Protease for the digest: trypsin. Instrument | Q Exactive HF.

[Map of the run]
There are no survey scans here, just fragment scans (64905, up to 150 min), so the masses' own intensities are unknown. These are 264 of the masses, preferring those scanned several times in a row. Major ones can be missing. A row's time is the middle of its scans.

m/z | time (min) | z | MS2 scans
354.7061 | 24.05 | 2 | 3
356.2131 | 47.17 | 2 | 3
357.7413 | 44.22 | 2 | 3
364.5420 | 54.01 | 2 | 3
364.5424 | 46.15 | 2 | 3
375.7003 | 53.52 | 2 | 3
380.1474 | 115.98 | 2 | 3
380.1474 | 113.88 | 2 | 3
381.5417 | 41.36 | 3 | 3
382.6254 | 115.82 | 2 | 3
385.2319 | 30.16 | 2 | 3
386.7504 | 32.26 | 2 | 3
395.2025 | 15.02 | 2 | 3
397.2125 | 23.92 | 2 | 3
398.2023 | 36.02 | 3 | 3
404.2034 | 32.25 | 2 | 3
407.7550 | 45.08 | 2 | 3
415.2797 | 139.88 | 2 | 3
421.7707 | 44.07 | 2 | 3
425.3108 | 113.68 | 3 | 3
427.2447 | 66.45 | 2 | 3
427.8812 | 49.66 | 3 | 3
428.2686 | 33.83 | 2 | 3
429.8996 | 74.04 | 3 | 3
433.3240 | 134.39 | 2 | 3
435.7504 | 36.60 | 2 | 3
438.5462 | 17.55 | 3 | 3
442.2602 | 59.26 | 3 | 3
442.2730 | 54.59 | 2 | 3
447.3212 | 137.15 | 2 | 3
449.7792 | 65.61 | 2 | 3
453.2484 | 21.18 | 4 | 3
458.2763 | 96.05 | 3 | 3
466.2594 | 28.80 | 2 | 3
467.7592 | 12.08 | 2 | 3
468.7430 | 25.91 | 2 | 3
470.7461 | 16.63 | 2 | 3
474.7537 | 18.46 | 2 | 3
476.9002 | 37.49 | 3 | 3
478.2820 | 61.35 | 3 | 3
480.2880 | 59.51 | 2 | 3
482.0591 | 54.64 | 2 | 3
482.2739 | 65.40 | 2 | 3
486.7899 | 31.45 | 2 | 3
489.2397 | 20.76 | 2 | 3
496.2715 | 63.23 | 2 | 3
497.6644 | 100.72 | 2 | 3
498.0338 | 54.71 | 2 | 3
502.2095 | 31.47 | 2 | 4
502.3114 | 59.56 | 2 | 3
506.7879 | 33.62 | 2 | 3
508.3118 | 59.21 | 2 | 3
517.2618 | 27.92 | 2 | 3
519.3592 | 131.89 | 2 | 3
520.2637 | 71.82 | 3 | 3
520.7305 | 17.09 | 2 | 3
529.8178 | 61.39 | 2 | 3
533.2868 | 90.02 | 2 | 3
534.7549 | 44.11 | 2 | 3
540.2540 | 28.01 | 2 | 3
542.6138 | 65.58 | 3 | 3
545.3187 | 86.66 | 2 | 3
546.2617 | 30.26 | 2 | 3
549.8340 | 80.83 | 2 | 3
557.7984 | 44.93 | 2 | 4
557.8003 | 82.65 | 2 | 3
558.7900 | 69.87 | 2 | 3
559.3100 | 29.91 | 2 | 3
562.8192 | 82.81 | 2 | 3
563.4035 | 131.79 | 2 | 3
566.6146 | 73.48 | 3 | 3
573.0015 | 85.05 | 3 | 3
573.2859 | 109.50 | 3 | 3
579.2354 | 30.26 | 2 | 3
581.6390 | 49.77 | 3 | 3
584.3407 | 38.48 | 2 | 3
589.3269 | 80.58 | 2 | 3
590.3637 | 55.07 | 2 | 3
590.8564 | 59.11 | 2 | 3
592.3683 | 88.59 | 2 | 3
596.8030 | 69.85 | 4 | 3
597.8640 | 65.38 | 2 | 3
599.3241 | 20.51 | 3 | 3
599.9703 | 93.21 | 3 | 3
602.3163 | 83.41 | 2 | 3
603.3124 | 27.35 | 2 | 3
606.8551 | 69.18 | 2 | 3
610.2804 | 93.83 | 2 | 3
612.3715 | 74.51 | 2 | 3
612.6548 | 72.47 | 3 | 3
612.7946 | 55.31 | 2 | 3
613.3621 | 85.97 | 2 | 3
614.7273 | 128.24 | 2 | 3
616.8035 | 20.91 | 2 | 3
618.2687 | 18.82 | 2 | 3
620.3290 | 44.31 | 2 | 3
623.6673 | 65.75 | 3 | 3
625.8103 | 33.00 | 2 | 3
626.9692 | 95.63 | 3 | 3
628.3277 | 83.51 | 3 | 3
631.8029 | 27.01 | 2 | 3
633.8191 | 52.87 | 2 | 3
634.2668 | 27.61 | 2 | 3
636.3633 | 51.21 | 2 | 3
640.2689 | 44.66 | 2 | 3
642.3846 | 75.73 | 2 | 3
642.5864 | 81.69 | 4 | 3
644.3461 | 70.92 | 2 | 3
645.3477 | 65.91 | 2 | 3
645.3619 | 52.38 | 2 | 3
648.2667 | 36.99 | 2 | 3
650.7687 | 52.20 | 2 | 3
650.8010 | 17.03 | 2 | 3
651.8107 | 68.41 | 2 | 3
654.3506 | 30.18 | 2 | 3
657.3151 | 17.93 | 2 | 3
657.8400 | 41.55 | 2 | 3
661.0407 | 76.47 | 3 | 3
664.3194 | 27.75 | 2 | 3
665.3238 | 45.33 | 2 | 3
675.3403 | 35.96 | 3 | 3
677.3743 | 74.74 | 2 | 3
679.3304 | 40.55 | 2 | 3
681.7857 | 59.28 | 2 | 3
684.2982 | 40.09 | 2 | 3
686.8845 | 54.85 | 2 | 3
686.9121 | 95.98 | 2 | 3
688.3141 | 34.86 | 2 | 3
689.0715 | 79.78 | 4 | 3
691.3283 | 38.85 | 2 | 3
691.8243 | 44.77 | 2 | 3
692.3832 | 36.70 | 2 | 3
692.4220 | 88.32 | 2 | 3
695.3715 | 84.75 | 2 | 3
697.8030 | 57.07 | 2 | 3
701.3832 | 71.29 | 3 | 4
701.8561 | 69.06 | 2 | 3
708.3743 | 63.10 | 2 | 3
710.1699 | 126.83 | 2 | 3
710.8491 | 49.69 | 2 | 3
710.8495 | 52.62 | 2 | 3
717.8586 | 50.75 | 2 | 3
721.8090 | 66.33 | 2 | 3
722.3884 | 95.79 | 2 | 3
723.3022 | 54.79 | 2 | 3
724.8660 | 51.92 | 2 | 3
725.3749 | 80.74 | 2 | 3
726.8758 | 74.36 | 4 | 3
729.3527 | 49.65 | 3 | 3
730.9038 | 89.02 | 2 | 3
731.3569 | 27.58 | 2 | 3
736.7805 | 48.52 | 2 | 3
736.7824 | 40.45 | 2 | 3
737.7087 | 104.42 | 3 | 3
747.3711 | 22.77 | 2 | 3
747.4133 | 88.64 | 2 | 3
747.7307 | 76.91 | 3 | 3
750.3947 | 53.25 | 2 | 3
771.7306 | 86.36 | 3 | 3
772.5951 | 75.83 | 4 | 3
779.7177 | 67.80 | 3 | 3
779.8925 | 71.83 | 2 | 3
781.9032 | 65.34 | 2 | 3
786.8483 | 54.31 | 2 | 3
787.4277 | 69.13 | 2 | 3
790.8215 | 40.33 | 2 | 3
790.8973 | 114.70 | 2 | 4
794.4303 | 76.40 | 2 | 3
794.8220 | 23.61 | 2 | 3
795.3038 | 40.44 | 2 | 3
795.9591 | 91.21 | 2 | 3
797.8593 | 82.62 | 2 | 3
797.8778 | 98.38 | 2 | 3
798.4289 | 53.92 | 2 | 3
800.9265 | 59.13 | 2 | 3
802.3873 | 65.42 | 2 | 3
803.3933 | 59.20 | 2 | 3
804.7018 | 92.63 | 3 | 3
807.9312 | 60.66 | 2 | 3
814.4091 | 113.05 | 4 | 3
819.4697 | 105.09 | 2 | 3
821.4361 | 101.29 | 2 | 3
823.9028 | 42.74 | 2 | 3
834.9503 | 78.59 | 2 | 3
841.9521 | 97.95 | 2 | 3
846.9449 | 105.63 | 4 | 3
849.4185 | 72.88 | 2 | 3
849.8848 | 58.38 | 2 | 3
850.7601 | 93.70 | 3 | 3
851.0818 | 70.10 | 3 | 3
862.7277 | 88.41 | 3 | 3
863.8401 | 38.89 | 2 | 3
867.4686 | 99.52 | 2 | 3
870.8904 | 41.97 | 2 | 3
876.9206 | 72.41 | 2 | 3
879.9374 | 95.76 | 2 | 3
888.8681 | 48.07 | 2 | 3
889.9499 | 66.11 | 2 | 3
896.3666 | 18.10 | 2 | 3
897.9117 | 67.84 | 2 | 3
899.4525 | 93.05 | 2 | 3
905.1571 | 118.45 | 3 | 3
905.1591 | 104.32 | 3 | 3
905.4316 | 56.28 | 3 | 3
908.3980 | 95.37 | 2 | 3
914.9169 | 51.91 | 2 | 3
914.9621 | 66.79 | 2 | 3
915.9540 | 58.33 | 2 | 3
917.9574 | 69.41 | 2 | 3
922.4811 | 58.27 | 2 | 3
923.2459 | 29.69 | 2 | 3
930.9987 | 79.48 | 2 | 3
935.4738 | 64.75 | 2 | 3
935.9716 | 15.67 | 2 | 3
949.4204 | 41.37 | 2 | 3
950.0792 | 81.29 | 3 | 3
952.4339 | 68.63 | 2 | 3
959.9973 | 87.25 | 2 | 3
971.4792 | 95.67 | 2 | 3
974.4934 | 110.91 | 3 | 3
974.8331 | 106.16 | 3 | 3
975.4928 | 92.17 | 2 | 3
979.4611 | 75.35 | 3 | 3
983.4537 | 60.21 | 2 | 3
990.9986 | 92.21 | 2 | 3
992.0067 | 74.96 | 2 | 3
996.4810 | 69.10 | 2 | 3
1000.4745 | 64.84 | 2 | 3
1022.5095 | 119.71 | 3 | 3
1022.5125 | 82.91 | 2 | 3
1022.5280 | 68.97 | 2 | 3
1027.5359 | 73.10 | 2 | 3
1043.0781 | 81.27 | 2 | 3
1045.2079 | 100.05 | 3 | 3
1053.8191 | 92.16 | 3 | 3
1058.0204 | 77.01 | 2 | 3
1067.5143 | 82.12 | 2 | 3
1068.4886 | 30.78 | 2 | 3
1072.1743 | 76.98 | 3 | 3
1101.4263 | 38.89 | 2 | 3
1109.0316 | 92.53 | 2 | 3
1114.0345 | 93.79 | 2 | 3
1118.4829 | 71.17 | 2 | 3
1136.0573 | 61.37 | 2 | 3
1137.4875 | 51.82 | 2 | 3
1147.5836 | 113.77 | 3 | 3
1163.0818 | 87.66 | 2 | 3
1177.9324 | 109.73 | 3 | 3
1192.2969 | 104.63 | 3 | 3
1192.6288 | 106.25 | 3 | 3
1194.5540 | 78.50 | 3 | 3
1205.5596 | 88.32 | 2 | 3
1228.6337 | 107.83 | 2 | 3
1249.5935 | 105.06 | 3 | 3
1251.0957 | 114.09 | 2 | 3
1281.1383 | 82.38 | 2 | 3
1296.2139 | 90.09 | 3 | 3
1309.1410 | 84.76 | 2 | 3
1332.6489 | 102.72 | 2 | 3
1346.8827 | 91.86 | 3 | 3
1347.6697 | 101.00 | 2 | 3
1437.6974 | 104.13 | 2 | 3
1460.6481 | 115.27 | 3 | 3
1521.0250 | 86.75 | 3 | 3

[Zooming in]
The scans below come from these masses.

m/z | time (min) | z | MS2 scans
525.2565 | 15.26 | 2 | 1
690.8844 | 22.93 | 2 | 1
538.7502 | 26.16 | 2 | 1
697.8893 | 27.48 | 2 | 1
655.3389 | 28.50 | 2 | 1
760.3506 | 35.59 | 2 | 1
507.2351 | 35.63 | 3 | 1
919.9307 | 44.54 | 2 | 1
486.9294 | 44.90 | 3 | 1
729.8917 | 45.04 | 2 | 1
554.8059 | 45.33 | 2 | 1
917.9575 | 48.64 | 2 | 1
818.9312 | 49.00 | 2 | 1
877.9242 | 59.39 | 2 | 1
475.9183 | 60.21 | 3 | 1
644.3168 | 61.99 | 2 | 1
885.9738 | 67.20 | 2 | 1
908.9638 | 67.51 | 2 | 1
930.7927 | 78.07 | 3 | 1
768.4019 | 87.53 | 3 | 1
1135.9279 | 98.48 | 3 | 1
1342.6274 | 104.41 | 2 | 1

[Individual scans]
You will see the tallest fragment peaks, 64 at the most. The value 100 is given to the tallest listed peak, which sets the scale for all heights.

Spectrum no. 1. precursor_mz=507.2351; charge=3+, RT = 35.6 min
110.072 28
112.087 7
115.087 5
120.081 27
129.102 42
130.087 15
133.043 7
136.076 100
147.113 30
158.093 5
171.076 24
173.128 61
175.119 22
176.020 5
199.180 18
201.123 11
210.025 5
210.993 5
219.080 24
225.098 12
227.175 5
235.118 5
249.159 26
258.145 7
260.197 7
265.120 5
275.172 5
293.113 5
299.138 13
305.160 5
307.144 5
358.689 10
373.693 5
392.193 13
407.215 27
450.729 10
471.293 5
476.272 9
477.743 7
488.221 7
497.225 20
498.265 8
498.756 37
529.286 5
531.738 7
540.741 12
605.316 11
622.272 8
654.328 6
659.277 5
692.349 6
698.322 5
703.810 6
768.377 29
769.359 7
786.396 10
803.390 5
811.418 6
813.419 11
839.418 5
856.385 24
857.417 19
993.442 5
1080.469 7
Annotation:
147.113 → y_1 +K
392.193 → y_4 +GGM
654.328 → y_6 +YV
769.359 → y_7 +D
856.385 → y_8 +S
993.442 → y_9 +H
497.225 → y_9++
1080.469 → y_10 +S
540.741 → y_10++
622.272 → y_11++ +Y
703.810 → y_12++ +Y
129.102 → y_1-H2O
130.087 → y_1-NH3
488.221 → y_9-H2O++
531.738 → y_10-H2O++
249.159 → a_2
110.072 → Imm-H
136.076 → Imm-Y
Sequences that fit:
* IYYSHSDYVGGMK	0.99

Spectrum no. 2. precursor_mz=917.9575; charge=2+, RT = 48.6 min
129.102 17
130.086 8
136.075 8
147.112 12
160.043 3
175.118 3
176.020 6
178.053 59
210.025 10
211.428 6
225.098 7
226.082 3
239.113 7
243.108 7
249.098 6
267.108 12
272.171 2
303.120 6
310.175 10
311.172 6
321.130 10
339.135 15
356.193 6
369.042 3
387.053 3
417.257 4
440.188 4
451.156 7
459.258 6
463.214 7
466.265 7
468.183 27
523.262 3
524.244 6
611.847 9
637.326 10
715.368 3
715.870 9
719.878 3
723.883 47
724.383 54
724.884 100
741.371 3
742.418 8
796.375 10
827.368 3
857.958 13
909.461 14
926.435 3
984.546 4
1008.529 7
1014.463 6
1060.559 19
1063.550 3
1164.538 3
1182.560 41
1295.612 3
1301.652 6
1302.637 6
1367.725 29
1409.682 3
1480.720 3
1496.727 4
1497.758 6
Annotation:
147.112 → y_1 +K
310.175 → y_2 +Y
466.265 → y_4 +GV
796.375 → y_8
909.461 → y_9 +I
1008.529 → y_10 +V
1367.725 → y_13 +PYV
339.135 → b_3 +NSH
468.183 → b_4 +E
827.368 → b_7 +PYV
926.435 → b_8 +V
129.102 → y_1-H2O
130.086 → y_1-NH3
321.130 → b_3-H2O
451.156 → b_4-NH3
440.188 → a_4
459.258 → internal-PYVV
136.075 → Imm-Y
Sequences that fit:
* NSHEPYVVIASGDGVYK	0.90

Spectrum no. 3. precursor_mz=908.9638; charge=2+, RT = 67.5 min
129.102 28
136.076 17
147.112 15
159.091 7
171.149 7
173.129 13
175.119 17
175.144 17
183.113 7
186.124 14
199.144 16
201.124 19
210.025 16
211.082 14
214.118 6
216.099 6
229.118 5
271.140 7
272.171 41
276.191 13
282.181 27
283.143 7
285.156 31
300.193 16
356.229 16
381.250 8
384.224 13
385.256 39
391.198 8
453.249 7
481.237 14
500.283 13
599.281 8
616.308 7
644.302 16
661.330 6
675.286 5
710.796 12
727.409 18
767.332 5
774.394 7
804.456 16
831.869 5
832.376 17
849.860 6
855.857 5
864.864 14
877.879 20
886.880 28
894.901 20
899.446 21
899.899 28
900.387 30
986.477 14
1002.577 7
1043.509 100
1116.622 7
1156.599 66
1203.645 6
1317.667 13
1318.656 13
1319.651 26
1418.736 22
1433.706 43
Annotation:
175.119 → y_1 +R
272.171 → y_2 +P
385.256 → y_3 +I
500.283 → y_4 +D
727.409 → y_6 +NI
899.446 → y_8 +GD
986.477 → y_9 +S
1043.509 → y_10 +G
1156.599 → y_11 +L
1319.651 → y_12 +Y
1433.706 → y_13 +N
285.156 → b_3 +IGN
384.224 → b_4 +V
661.330 → b_6 +NY
481.237 → b_5-NH3
644.302 → b_6-NH3
356.229 → a_4
186.124 → internal-NV-CO
201.124 → internal-ID-CO
214.118 → internal-NV
229.118 → internal-ID
271.140 → internal-GNV
391.198 → internal-NYL
136.076 → Imm-Y
Sequences that fit:
* IGNVNYLGSGDNIDIPR	0.99

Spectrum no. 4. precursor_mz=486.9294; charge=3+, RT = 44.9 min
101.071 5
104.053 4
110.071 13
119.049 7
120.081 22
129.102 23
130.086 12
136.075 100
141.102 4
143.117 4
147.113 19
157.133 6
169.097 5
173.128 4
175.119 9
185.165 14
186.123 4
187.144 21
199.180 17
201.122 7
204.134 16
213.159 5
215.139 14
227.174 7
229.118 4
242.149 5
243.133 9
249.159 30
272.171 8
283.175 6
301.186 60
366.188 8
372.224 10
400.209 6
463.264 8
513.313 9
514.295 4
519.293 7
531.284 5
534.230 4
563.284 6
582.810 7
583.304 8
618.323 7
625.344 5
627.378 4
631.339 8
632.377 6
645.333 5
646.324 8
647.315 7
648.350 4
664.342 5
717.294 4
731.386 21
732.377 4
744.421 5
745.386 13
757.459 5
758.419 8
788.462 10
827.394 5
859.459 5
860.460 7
Annotation:
147.113 → y_1 +K
204.134 → y_2 +G
301.186 → y_3 +P
372.224 → y_4 +A
519.293 → y_5 +F
632.377 → y_6 +I
788.462 → y_8 +GV
463.264 → y_9++ +H
648.350 → y_12++ +LQE
827.394 → b_7
129.102 → y_1-H2O
130.086 → y_1-NH3
186.123 → y_2-H2O
283.175 → y_3-H2O
582.810 → y_11-H2O++
583.304 → y_11-NH3++
249.159 → a_2
141.102 → internal-AP-CO
169.097 → internal-AP
185.165 → internal-VI-CO
213.159 → internal-VI
242.149 → internal-LQ
101.071 → Imm-Q
110.071 → Imm-H
120.081 → Imm-F
136.075 → Imm-Y
Sequences that fit:
* YLQEHGVIFAPGK	0.99

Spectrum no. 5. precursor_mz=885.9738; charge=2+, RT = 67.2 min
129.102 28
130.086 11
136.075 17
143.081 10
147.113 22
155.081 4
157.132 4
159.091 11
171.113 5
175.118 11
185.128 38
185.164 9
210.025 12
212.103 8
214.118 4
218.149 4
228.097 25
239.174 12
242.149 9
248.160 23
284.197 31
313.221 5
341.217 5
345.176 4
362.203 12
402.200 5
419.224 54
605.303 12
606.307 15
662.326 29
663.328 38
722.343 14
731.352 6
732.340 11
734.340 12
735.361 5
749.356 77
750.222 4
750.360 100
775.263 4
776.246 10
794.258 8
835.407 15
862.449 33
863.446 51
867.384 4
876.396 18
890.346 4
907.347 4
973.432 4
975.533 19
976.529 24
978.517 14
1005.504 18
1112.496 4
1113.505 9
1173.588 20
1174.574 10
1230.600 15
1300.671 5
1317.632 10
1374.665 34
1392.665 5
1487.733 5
Annotation:
147.113 → y_1 +K
218.149 → y_2 +A
734.340 → y_7
835.407 → y_8 +T
1005.504 → y_10 +GL
1173.588 → y_12 +PA
1230.600 → y_13 +G
1317.632 → y_14 +S
1374.665 → y_15 +G
1487.733 → y_16 +I
185.128 → b_2 +IA
284.197 → b_3 +V
129.102 → y_1-H2O
130.086 → y_1-NH3
313.221 → y_3-H2O
735.361 → y_16-H2O++
157.132 → a_2
242.149 → internal-AGL
341.217 → internal-AVIG
Sequences that fit:
* IAVIGSGPAGLTC[Carbamidomethyl]AGDLAK	0.99

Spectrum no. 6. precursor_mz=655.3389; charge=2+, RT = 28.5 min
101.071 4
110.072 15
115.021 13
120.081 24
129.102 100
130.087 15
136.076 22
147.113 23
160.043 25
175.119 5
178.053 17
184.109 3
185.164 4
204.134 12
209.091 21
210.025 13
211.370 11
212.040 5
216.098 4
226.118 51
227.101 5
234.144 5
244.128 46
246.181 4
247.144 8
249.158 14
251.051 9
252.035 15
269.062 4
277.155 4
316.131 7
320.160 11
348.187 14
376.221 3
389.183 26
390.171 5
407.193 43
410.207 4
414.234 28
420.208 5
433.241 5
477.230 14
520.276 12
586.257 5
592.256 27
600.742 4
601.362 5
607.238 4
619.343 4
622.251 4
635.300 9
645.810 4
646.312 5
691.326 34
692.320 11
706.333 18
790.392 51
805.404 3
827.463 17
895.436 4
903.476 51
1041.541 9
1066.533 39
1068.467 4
Annotation:
147.113 → y_1 +K
234.144 → y_2 +S
348.187 → y_3 +N
477.230 → y_4 +E
592.256 → y_5 +D
691.326 → y_6 +V
790.392 → y_7 +V
903.476 → y_8 +I
1066.533 → y_9 +Y
244.128 → b_2 +DK
407.193 → b_3 +Y
520.276 → b_4 +I
619.343 → b_5 +V
129.102 → y_1-H2O
130.087 → y_1-NH3
226.118 → b_2-H2O
227.101 → b_2-NH3
389.183 → b_3-H2O
249.158 → internal-YI-CO
277.155 → internal-YI
376.221 → internal-YIV
136.076 → Imm-Y
Sequences that fit:
* DKYIVVDENSK	0.99

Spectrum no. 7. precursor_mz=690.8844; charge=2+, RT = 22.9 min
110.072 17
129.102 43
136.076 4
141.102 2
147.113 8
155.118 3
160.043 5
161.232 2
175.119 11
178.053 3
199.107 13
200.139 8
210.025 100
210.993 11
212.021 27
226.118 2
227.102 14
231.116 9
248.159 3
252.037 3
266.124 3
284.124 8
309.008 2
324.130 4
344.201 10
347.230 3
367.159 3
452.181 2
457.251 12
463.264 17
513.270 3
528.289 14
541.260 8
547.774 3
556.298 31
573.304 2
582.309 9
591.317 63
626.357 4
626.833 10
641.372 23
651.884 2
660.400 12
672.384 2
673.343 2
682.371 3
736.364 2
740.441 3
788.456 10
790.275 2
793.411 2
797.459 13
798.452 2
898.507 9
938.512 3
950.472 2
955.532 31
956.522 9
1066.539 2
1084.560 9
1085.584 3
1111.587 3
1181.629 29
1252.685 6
Annotation:
175.119 → y_1 +R
457.251 → y_5
528.289 → y_6 +A
641.372 → y_7 +I
740.441 → y_8 +V
797.459 → y_9 +G
898.507 → y_10 +T
955.532 → y_11 +G
1181.629 → y_13 +PE
591.317 → y_13++
626.833 → y_14++ +A
200.139 → b_2 +KA
938.512 → y_11-NH3
582.309 → y_13-H2O++
682.371 → precursor-NH3++
226.118 → internal-GPA
284.124 → internal-PEG
541.260 → internal-PEGTGV
Sequences that fit:
* KAPEGTGVIAGGPAR	0.99

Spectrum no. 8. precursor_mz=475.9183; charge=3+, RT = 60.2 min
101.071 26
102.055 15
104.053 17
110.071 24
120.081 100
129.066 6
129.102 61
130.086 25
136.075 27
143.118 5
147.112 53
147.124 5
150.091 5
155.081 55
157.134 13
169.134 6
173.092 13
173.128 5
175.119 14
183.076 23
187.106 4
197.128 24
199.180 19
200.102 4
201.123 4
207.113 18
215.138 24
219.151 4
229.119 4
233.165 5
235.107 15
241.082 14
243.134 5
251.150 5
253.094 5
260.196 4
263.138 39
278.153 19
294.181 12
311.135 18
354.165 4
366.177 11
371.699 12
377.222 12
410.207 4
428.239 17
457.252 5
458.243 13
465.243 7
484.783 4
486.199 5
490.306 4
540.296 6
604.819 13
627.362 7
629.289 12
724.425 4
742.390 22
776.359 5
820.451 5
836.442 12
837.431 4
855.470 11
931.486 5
Annotation:
147.112 → y_1 +K
278.153 → y_2 +M
377.222 → y_3 +V
490.306 → y_4 +L
627.362 → y_5 +H
742.390 → y_6 +D
371.699 → y_6++
855.470 → y_7 +I
428.239 → y_7++
484.783 → y_8++ +L
129.102 → y_1-H2O
130.086 → y_1-NH3
540.296 → y_9-H2O++
604.819 → y_10-NH3++
183.076 → b_2-H2O
311.135 → b_3-H2O
102.055 → a_1
173.092 → a_2
366.177 → internal-IDH
465.243 → internal-DHLV
101.071 → Imm-Q
104.053 → Imm-M
110.071 → Imm-H
Sequences that fit:
* EAQELIDHLVMK	0.99

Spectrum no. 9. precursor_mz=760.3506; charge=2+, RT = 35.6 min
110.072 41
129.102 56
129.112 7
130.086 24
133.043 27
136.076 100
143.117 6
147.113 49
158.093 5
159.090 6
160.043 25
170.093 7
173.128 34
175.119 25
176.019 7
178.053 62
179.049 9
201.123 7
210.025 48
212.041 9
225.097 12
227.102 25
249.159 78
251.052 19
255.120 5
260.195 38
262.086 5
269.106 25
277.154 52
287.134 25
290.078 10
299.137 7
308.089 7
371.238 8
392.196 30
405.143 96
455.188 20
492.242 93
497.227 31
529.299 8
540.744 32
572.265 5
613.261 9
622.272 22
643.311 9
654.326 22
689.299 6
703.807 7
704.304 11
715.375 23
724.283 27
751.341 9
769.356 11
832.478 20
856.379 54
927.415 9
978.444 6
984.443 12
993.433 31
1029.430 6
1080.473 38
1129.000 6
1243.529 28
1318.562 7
The same neutral mass as scan 1, in a different charge state and at about the same time. Shared peaks include that scan's y_7, y_8, y_9, y_9++, y_10, y_10++, y_11++ and y_12++.
Annotation:
147.113 → y_1 +K
392.196 → y_4 +GGM
654.326 → y_6 +YV
769.356 → y_7 +D
856.379 → y_8 +S
993.433 → y_9 +H
497.227 → y_9++
1080.473 → y_10 +S
540.744 → y_10++
1243.529 → y_11 +Y
622.272 → y_11++
703.807 → y_12++ +Y
277.154 → b_2 +IY
751.341 → b_6
1029.430 → b_8 +DY
129.102 → y_1-H2O
130.086 → y_1-NH3
613.261 → y_11-H2O++
249.159 → a_2
225.097 → internal-SH
110.072 → Imm-H
136.076 → Imm-Y
704.304 → y_12++ M+1
Sequences that fit:
* IYYSHSDYVGGMK	0.99

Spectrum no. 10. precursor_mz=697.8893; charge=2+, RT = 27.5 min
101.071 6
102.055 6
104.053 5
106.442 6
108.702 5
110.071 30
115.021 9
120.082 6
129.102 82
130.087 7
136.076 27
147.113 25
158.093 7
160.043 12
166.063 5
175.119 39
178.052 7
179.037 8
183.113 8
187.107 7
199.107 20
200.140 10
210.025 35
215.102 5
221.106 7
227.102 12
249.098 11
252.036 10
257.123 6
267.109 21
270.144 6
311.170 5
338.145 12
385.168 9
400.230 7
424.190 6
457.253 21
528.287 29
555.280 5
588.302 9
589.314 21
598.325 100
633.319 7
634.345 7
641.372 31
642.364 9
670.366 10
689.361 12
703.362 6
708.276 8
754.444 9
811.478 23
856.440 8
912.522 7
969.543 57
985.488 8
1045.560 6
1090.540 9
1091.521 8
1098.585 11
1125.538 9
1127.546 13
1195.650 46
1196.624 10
Annotation: none
Sequences that fit: unknown

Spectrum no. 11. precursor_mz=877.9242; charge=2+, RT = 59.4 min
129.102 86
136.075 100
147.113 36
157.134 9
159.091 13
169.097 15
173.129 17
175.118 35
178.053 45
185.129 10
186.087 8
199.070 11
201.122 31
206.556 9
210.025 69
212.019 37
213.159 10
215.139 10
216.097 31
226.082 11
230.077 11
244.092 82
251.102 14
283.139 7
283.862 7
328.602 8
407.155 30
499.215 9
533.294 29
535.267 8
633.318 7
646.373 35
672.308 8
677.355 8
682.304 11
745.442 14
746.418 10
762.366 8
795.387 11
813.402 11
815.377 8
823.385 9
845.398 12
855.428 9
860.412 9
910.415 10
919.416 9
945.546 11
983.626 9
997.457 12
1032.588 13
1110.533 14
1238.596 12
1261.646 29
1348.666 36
Annotation:
147.113 → y_1 +K
533.294 → y_5
646.373 → y_6 +L
745.442 → y_7 +V
945.546 → y_9 +SL
1032.588 → y_10 +S
1261.646 → y_12 +ND
244.092 → b_2 +NE
407.155 → b_3 +Y
129.102 → y_1-H2O
226.082 → b_2-H2O
216.097 → a_2
136.075 → Imm-Y
Sequences that fit:
* NEYSNDSSLVLTDAVK	0.99

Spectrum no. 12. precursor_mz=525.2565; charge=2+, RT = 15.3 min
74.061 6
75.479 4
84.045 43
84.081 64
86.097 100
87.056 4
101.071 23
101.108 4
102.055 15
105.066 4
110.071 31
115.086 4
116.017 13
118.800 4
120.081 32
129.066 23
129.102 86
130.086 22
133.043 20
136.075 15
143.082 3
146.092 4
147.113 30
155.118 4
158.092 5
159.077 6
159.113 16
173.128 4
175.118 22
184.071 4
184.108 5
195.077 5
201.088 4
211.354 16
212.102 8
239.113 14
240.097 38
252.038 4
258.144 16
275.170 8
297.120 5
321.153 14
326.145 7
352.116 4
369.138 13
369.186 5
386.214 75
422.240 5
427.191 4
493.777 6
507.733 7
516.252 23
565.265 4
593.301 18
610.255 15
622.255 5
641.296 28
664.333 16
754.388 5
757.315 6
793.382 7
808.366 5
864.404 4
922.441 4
Annotation:
147.113 → y_1 +K
275.170 → y_2 +Q
422.240 → y_3 +F
593.301 → y_5 +GN
664.333 → y_6 +A
793.382 → y_7 +E
129.102 → y_1-H2O
130.086 → y_1-NH3
258.144 → y_2-NH3
239.113 → b_2-H2O
240.097 → b_2-NH3
369.138 → b_3-NH3
610.255 → b_6-H2O
757.315 → b_7-H2O
101.071 → a_1
516.252 → precursor-H2O++
84.045 → Imm-E-H2O
84.081 → Imm-K-NH3
87.056 → Imm-N
101.108 → Imm-K
102.055 → Imm-E
120.081 → Imm-F
Sequences that fit:
* QQEAGNFQK	0.95

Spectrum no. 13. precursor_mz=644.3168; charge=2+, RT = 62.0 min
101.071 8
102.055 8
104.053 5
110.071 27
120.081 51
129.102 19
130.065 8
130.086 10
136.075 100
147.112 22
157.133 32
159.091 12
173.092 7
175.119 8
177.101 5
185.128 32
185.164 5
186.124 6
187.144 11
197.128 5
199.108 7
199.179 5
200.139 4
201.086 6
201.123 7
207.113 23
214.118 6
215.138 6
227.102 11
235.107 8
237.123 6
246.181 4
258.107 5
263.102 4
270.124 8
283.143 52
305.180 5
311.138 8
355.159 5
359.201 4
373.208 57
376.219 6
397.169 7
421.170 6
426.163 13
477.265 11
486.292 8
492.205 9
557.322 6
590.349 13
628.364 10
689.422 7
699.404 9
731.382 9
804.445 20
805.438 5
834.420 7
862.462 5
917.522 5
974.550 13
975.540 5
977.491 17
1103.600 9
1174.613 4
Annotation:
147.112 → y_1 +K
373.208 → y_3 +PE
486.292 → y_4 +L
557.322 → y_5 +A
628.364 → y_6 +A
699.404 → y_7 +A
862.462 → y_8 +Y
977.491 → y_9 +D
311.138 → b_2 +YF
426.163 → b_3 +D
129.102 → y_1-H2O
130.086 → y_1-NH3
283.143 → a_2
157.133 → internal-AL-CO
185.128 → internal-AL
199.108 → internal-PE-CO
207.113 → internal-YA-CO
214.118 → internal-AAA
227.102 → internal-PE
235.107 → internal-YA
263.102 → internal-FD
421.170 → internal-DYAA
102.055 → Imm-E
120.081 → Imm-F
136.075 → Imm-Y
Sequences that fit:
* YFDYAAALPEK	0.99

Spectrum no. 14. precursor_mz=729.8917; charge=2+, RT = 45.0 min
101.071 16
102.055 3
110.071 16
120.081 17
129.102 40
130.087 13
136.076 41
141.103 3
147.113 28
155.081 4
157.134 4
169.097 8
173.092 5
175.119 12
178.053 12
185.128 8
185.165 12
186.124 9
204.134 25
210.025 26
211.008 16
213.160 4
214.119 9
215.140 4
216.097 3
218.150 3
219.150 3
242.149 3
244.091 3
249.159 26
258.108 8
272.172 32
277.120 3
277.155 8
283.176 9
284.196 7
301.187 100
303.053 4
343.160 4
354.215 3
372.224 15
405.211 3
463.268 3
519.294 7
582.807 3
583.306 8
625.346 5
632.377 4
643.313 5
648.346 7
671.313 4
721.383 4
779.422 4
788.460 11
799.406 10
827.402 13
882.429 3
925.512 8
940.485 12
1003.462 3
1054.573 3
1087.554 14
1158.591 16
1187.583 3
The same neutral mass as scan 4, in a different charge state and at about the same time. Shared peaks include scan 4's y_2, y_3, y_4, y_5, y_6, y_8, y_9++ and y_12++.
Annotation:
147.113 → y_1 +K
204.134 → y_2 +G
301.187 → y_3 +P
372.224 → y_4 +A
519.294 → y_5 +F
632.377 → y_6 +I
788.460 → y_8 +GV
925.512 → y_9 +H
463.268 → y_9++
1054.573 → y_10 +E
648.346 → y_12++ +LQ
277.155 → b_2 +YL
405.211 → b_3 +Q
671.313 → b_5 +EH
827.402 → b_7 +GV
940.485 → b_8 +I
1087.554 → b_9 +F
1158.591 → b_10 +A
129.102 → y_1-H2O
130.087 → y_1-NH3
186.124 → y_2-H2O
283.176 → y_3-H2O
354.215 → y_4-H2O
582.807 → y_11-H2O++
583.306 → y_11-NH3++
249.159 → a_2
799.406 → a_7
721.383 → precursor-NH3++
141.103 → internal-AP-CO
155.081 → internal-PG
169.097 → internal-AP
185.165 → internal-VI-CO
213.160 → internal-VI
242.149 → internal-LQ
258.108 → internal-QE
101.071 → Imm-Q
102.055 → Imm-E
110.071 → Imm-H
120.081 → Imm-F
136.076 → Imm-Y
Sequences that fit:
* YLQEHGVIFAPGK	0.99

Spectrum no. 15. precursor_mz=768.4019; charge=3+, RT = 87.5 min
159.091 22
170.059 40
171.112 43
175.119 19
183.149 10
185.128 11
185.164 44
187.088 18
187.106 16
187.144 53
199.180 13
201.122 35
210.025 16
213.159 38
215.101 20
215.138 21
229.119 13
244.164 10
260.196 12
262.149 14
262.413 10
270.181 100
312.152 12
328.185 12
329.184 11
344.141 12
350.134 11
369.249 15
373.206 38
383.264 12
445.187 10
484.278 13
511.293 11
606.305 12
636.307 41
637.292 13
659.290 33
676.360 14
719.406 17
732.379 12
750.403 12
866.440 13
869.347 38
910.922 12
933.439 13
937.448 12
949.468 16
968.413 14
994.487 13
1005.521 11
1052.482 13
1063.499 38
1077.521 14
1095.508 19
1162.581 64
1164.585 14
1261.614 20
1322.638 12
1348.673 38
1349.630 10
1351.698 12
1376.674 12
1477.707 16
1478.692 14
Annotation:
719.406 → y_6
949.468 → y_8 +DD
1063.499 → y_9 +N
1162.581 → y_10 +V
1376.674 → y_12 +DV
1477.707 → y_13 +T
910.922 → y_16++ +DVE
171.112 → b_2 +IG
270.181 → b_3 +V
383.264 → b_4 +L
201.122 → y_2-NH3
328.185 → internal-LVD
344.141 → internal-DVE
369.249 → internal-GVLV
Sequences that fit:
* IGVLVDVETDVVNDDLKEMAK picked at isotope +1	0.99

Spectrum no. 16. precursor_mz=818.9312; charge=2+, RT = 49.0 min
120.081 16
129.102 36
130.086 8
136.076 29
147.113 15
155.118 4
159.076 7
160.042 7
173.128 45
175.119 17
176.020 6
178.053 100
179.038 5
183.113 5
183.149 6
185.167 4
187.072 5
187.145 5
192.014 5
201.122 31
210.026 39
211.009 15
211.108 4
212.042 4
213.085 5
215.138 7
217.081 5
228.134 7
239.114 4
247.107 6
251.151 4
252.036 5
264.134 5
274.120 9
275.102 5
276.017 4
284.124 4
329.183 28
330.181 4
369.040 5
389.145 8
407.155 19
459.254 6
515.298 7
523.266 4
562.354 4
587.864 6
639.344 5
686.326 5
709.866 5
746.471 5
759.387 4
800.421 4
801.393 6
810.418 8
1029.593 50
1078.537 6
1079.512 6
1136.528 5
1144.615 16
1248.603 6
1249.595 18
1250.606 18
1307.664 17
Annotation:
147.113 → y_1 +K
562.354 → y_5
746.471 → y_7 +AI
1029.593 → y_10 +PAD
515.298 → y_10++
1144.615 → y_11 +D
1307.664 → y_12 +Y
201.122 → b_2 +SI
329.183 → b_3 +Q
129.102 → y_1-H2O
130.086 → y_1-NH3
709.866 → y_13-NH3++
183.113 → b_2-H2O
173.128 → a_2
284.124 → internal-DPA
407.155 → internal-QYD
136.076 → Imm-Y
Sequences that fit:
* SIQYDPADAISTVKK picked at isotope +1	0.99

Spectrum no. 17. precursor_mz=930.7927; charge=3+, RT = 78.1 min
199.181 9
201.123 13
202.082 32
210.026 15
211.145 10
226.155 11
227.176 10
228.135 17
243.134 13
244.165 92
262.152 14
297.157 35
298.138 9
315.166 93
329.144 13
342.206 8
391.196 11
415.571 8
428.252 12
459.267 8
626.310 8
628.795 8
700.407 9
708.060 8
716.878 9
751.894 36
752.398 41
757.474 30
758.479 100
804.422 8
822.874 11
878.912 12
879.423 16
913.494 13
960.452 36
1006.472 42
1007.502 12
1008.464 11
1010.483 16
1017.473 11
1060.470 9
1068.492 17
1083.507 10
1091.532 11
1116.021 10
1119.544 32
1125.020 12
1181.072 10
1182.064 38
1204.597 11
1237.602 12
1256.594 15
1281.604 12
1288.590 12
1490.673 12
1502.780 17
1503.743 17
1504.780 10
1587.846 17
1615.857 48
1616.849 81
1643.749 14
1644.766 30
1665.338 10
Annotation:
262.152 → y_2 +SR
391.196 → y_3 +E
1006.472 → y_8
1119.544 → y_9 +I
1256.594 → y_10 +H
628.795 → y_10++
1643.749 → y_14
878.912 → y_15++ +L
960.452 → y_16++ +Y
1181.072 → y_20++
1237.602 → y_21++ +I
202.082 → b_2 +NS
315.166 → b_3 +I
428.252 → b_4 +I
1116.021 → y_19-NH3++
297.157 → b_3-H2O
298.138 → b_3-NH3
752.398 → b_7-H2O
329.144 → internal-NDV
1644.766 → y_14 M+1
Sequences that fit:
* NSIILNDVYLGDNTHIENC[Carbamidomethyl]IVESR picked at isotope +2	0.90

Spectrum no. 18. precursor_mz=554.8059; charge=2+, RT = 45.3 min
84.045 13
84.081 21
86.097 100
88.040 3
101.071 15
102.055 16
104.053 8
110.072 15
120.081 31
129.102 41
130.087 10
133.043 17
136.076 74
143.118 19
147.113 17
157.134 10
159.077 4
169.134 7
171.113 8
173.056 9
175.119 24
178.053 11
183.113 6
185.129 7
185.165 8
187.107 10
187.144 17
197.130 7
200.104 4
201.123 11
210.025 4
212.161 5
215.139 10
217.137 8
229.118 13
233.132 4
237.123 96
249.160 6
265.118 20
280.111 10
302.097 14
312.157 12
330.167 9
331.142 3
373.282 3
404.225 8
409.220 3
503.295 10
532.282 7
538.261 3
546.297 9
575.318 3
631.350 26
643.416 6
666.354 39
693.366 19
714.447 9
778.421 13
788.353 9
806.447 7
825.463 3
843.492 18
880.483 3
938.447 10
Annotation:
147.113 → y_1 +K
373.282 → y_3 +IL
643.416 → y_6 +AAQ
714.447 → y_7 +A
843.492 → y_8 +E
265.118 → b_2 +TY
129.102 → y_1-H2O
130.087 → y_1-NH3
237.123 → a_2
84.045 → Imm-E-H2O
84.081 → Imm-K-NH3
86.097 → Imm-L/I
101.071 → Imm-Q
102.055 → Imm-E
136.076 → Imm-Y
Sequences that fit:
* TYEAAAQILK picked at isotope +1	0.70

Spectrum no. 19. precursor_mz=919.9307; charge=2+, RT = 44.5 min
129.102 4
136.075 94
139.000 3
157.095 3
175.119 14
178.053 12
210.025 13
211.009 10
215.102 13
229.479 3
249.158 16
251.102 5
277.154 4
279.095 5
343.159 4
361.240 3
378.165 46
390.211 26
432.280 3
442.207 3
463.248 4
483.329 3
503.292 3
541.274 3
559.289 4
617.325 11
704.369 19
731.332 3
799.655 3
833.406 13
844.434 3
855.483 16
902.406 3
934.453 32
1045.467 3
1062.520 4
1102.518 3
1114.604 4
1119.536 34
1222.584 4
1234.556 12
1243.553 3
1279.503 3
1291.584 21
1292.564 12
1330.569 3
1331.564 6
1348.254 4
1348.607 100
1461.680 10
Annotation:
175.119 → y_1 +R
390.211 → y_3 +TN
503.292 → y_4 +I
617.325 → y_5 +N
704.369 → y_6 +S
833.406 → y_7 +E
934.453 → y_8 +T
1062.520 → y_9 +Q
1119.536 → y_10 +G
1234.556 → y_11 +D
1291.584 → y_12 +G
1348.607 → y_13 +G
1461.680 → y_14 +I
215.102 → b_2 +VD
378.165 → b_3 +Y
1102.518 → y_10-NH3
1331.564 → y_13-NH3
249.158 → internal-YI-CO
251.102 → internal-DY-CO
277.154 → internal-YI
279.095 → internal-DY
343.159 → internal-IGGD
136.075 → Imm-Y
Sequences that fit:
* VDYIGGDGQTESNITNR	0.99

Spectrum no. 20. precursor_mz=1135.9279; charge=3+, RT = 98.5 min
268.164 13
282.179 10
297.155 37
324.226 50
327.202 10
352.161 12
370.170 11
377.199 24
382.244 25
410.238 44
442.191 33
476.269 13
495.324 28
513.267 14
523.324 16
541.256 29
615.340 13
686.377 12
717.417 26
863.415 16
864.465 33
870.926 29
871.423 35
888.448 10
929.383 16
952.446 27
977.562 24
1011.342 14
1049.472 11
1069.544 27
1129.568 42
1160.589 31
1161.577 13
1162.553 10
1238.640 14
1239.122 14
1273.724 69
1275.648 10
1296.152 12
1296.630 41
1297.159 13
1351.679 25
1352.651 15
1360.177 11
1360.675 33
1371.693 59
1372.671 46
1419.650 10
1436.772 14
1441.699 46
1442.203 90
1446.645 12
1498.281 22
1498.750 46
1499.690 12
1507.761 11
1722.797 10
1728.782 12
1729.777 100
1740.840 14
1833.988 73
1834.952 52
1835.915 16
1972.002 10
Annotation:
377.199 → y_3 +TEK
476.269 → y_4 +V
717.417 → y_7 +GAL
977.562 → y_9 +IF
1273.724 → y_12 +PAQ
1436.772 → y_13 +Y
1833.988 → y_18
1238.640 → y_23++
1296.152 → y_24++ +D
1360.177 → y_25++ +Q
1441.699 → y_26++ +Y
1498.281 → y_27++ +L
297.155 → b_4
410.238 → b_5 +L
523.324 → b_6 +L
686.377 → b_7 +Y
1351.679 → y_25-NH3++
382.244 → a_5
495.324 → a_6
1129.568 → precursor-H2O+++
282.179 → internal-APL
324.226 → internal-PLL
1360.675 → y_25++ M+1
1442.203 → y_26++ M+1
Sequences that fit:
* AGAPLLYQDTIQYHPTGAAYPAQIFGALVTEK picked at isotope +1	0.45
* AGAPLLYQ[Deamidated]DTIQYHPTGAAYPAQIFGALVTEK	0.35
* AGAPLLYQDTIQ[Deamidated]YHPTGAAYPAQIFGALVTEK	0.05

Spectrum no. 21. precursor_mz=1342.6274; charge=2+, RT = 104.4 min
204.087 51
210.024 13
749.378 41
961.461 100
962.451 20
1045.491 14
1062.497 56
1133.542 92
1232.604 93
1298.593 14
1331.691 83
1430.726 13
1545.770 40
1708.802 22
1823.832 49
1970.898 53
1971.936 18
Annotation:
749.378 → y_7
961.461 → y_9 +PD
1062.497 → y_10 +T
1133.542 → y_11 +A
1232.604 → y_12 +V
1331.691 → y_13 +V
1430.726 → y_14 +V
1545.770 → y_15 +D
1708.802 → y_16 +Y
1823.832 → y_17 +D
1970.898 → y_18 +F
1045.491 → y_10-NH3
Sequences that fit:
* IQNDGWFDYDVVVATPDMMGVVGR	0.90

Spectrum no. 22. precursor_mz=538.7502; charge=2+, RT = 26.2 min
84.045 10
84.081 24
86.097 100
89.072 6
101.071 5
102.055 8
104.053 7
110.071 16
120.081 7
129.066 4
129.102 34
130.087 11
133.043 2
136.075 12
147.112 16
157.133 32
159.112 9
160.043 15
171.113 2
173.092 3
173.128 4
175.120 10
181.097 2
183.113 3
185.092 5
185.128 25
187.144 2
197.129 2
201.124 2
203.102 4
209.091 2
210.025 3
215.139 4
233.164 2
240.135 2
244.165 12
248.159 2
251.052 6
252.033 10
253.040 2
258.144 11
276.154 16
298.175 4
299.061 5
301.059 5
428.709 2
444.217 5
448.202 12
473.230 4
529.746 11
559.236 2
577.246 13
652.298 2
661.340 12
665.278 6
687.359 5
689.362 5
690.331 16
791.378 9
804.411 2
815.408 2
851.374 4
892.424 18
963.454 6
Annotation:
147.112 → y_1 +K
276.154 → y_2 +E
665.278 → y_5 +EEM
851.374 → y_7 +SV
129.102 → y_1-H2O
130.087 → y_1-NH3
258.144 → y_2-H2O
209.091 → b_2-NH3
652.298 → b_6-H2O
101.071 → a_1
529.746 → precursor-H2O++
84.045 → Imm-E-H2O
84.081 → Imm-K-NH3
102.055 → Imm-E
104.053 → Imm-M
Sequences that fit:
* QPSVEEMEK	0.98
Probably co-isolated: LATTLEGDEK, 2+, precursor 538.78. Ions: b_2 185.128, y_4 448.202, y_5 577.246, y_6 690.331, y_7 791.378, y_8 892.424

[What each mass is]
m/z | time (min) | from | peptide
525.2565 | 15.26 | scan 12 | QQEAGNFQK
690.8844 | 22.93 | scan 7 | KAPEGTGVIAGGPAR
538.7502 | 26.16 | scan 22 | QPSVEEMEK
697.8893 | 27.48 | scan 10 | unassigned
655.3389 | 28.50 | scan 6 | DKYIVVDENSK
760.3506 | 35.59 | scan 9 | IYYSHSDYVGGMK
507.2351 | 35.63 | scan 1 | IYYSHSDYVGGMK
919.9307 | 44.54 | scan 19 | VDYIGGDGQTESNITNR
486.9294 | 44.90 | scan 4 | YLQEHGVIFAPGK
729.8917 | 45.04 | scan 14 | YLQEHGVIFAPGK
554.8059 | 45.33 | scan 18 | TYEAAAQILK picked at isotope +1 (uncertain)
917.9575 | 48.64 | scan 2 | NSHEPYVVIASGDGVYK
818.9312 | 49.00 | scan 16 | SIQYDPADAISTVKK picked at isotope +1
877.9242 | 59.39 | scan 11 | NEYSNDSSLVLTDAVK
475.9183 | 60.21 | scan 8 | EAQELIDHLVMK
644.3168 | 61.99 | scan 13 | YFDYAAALPEK
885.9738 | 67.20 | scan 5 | IAVIGSGPAGLTC[Carbamidomethyl]AGDLAK
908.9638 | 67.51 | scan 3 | IGNVNYLGSGDNIDIPR
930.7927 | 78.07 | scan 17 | NSIILNDVYLGDNTHIENC[Carbamidomethyl]IVESR picked at isotope +2
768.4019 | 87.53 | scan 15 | IGVLVDVETDVVNDDLKEMAK picked at isotope +1
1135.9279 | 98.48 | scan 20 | AGAPLLYQDTIQYHPTGAAYPAQIFGALVTEK picked at isotope +1 (uncertain)
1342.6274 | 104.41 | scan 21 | IQNDGWFDYDVVVATPDMMGVVGR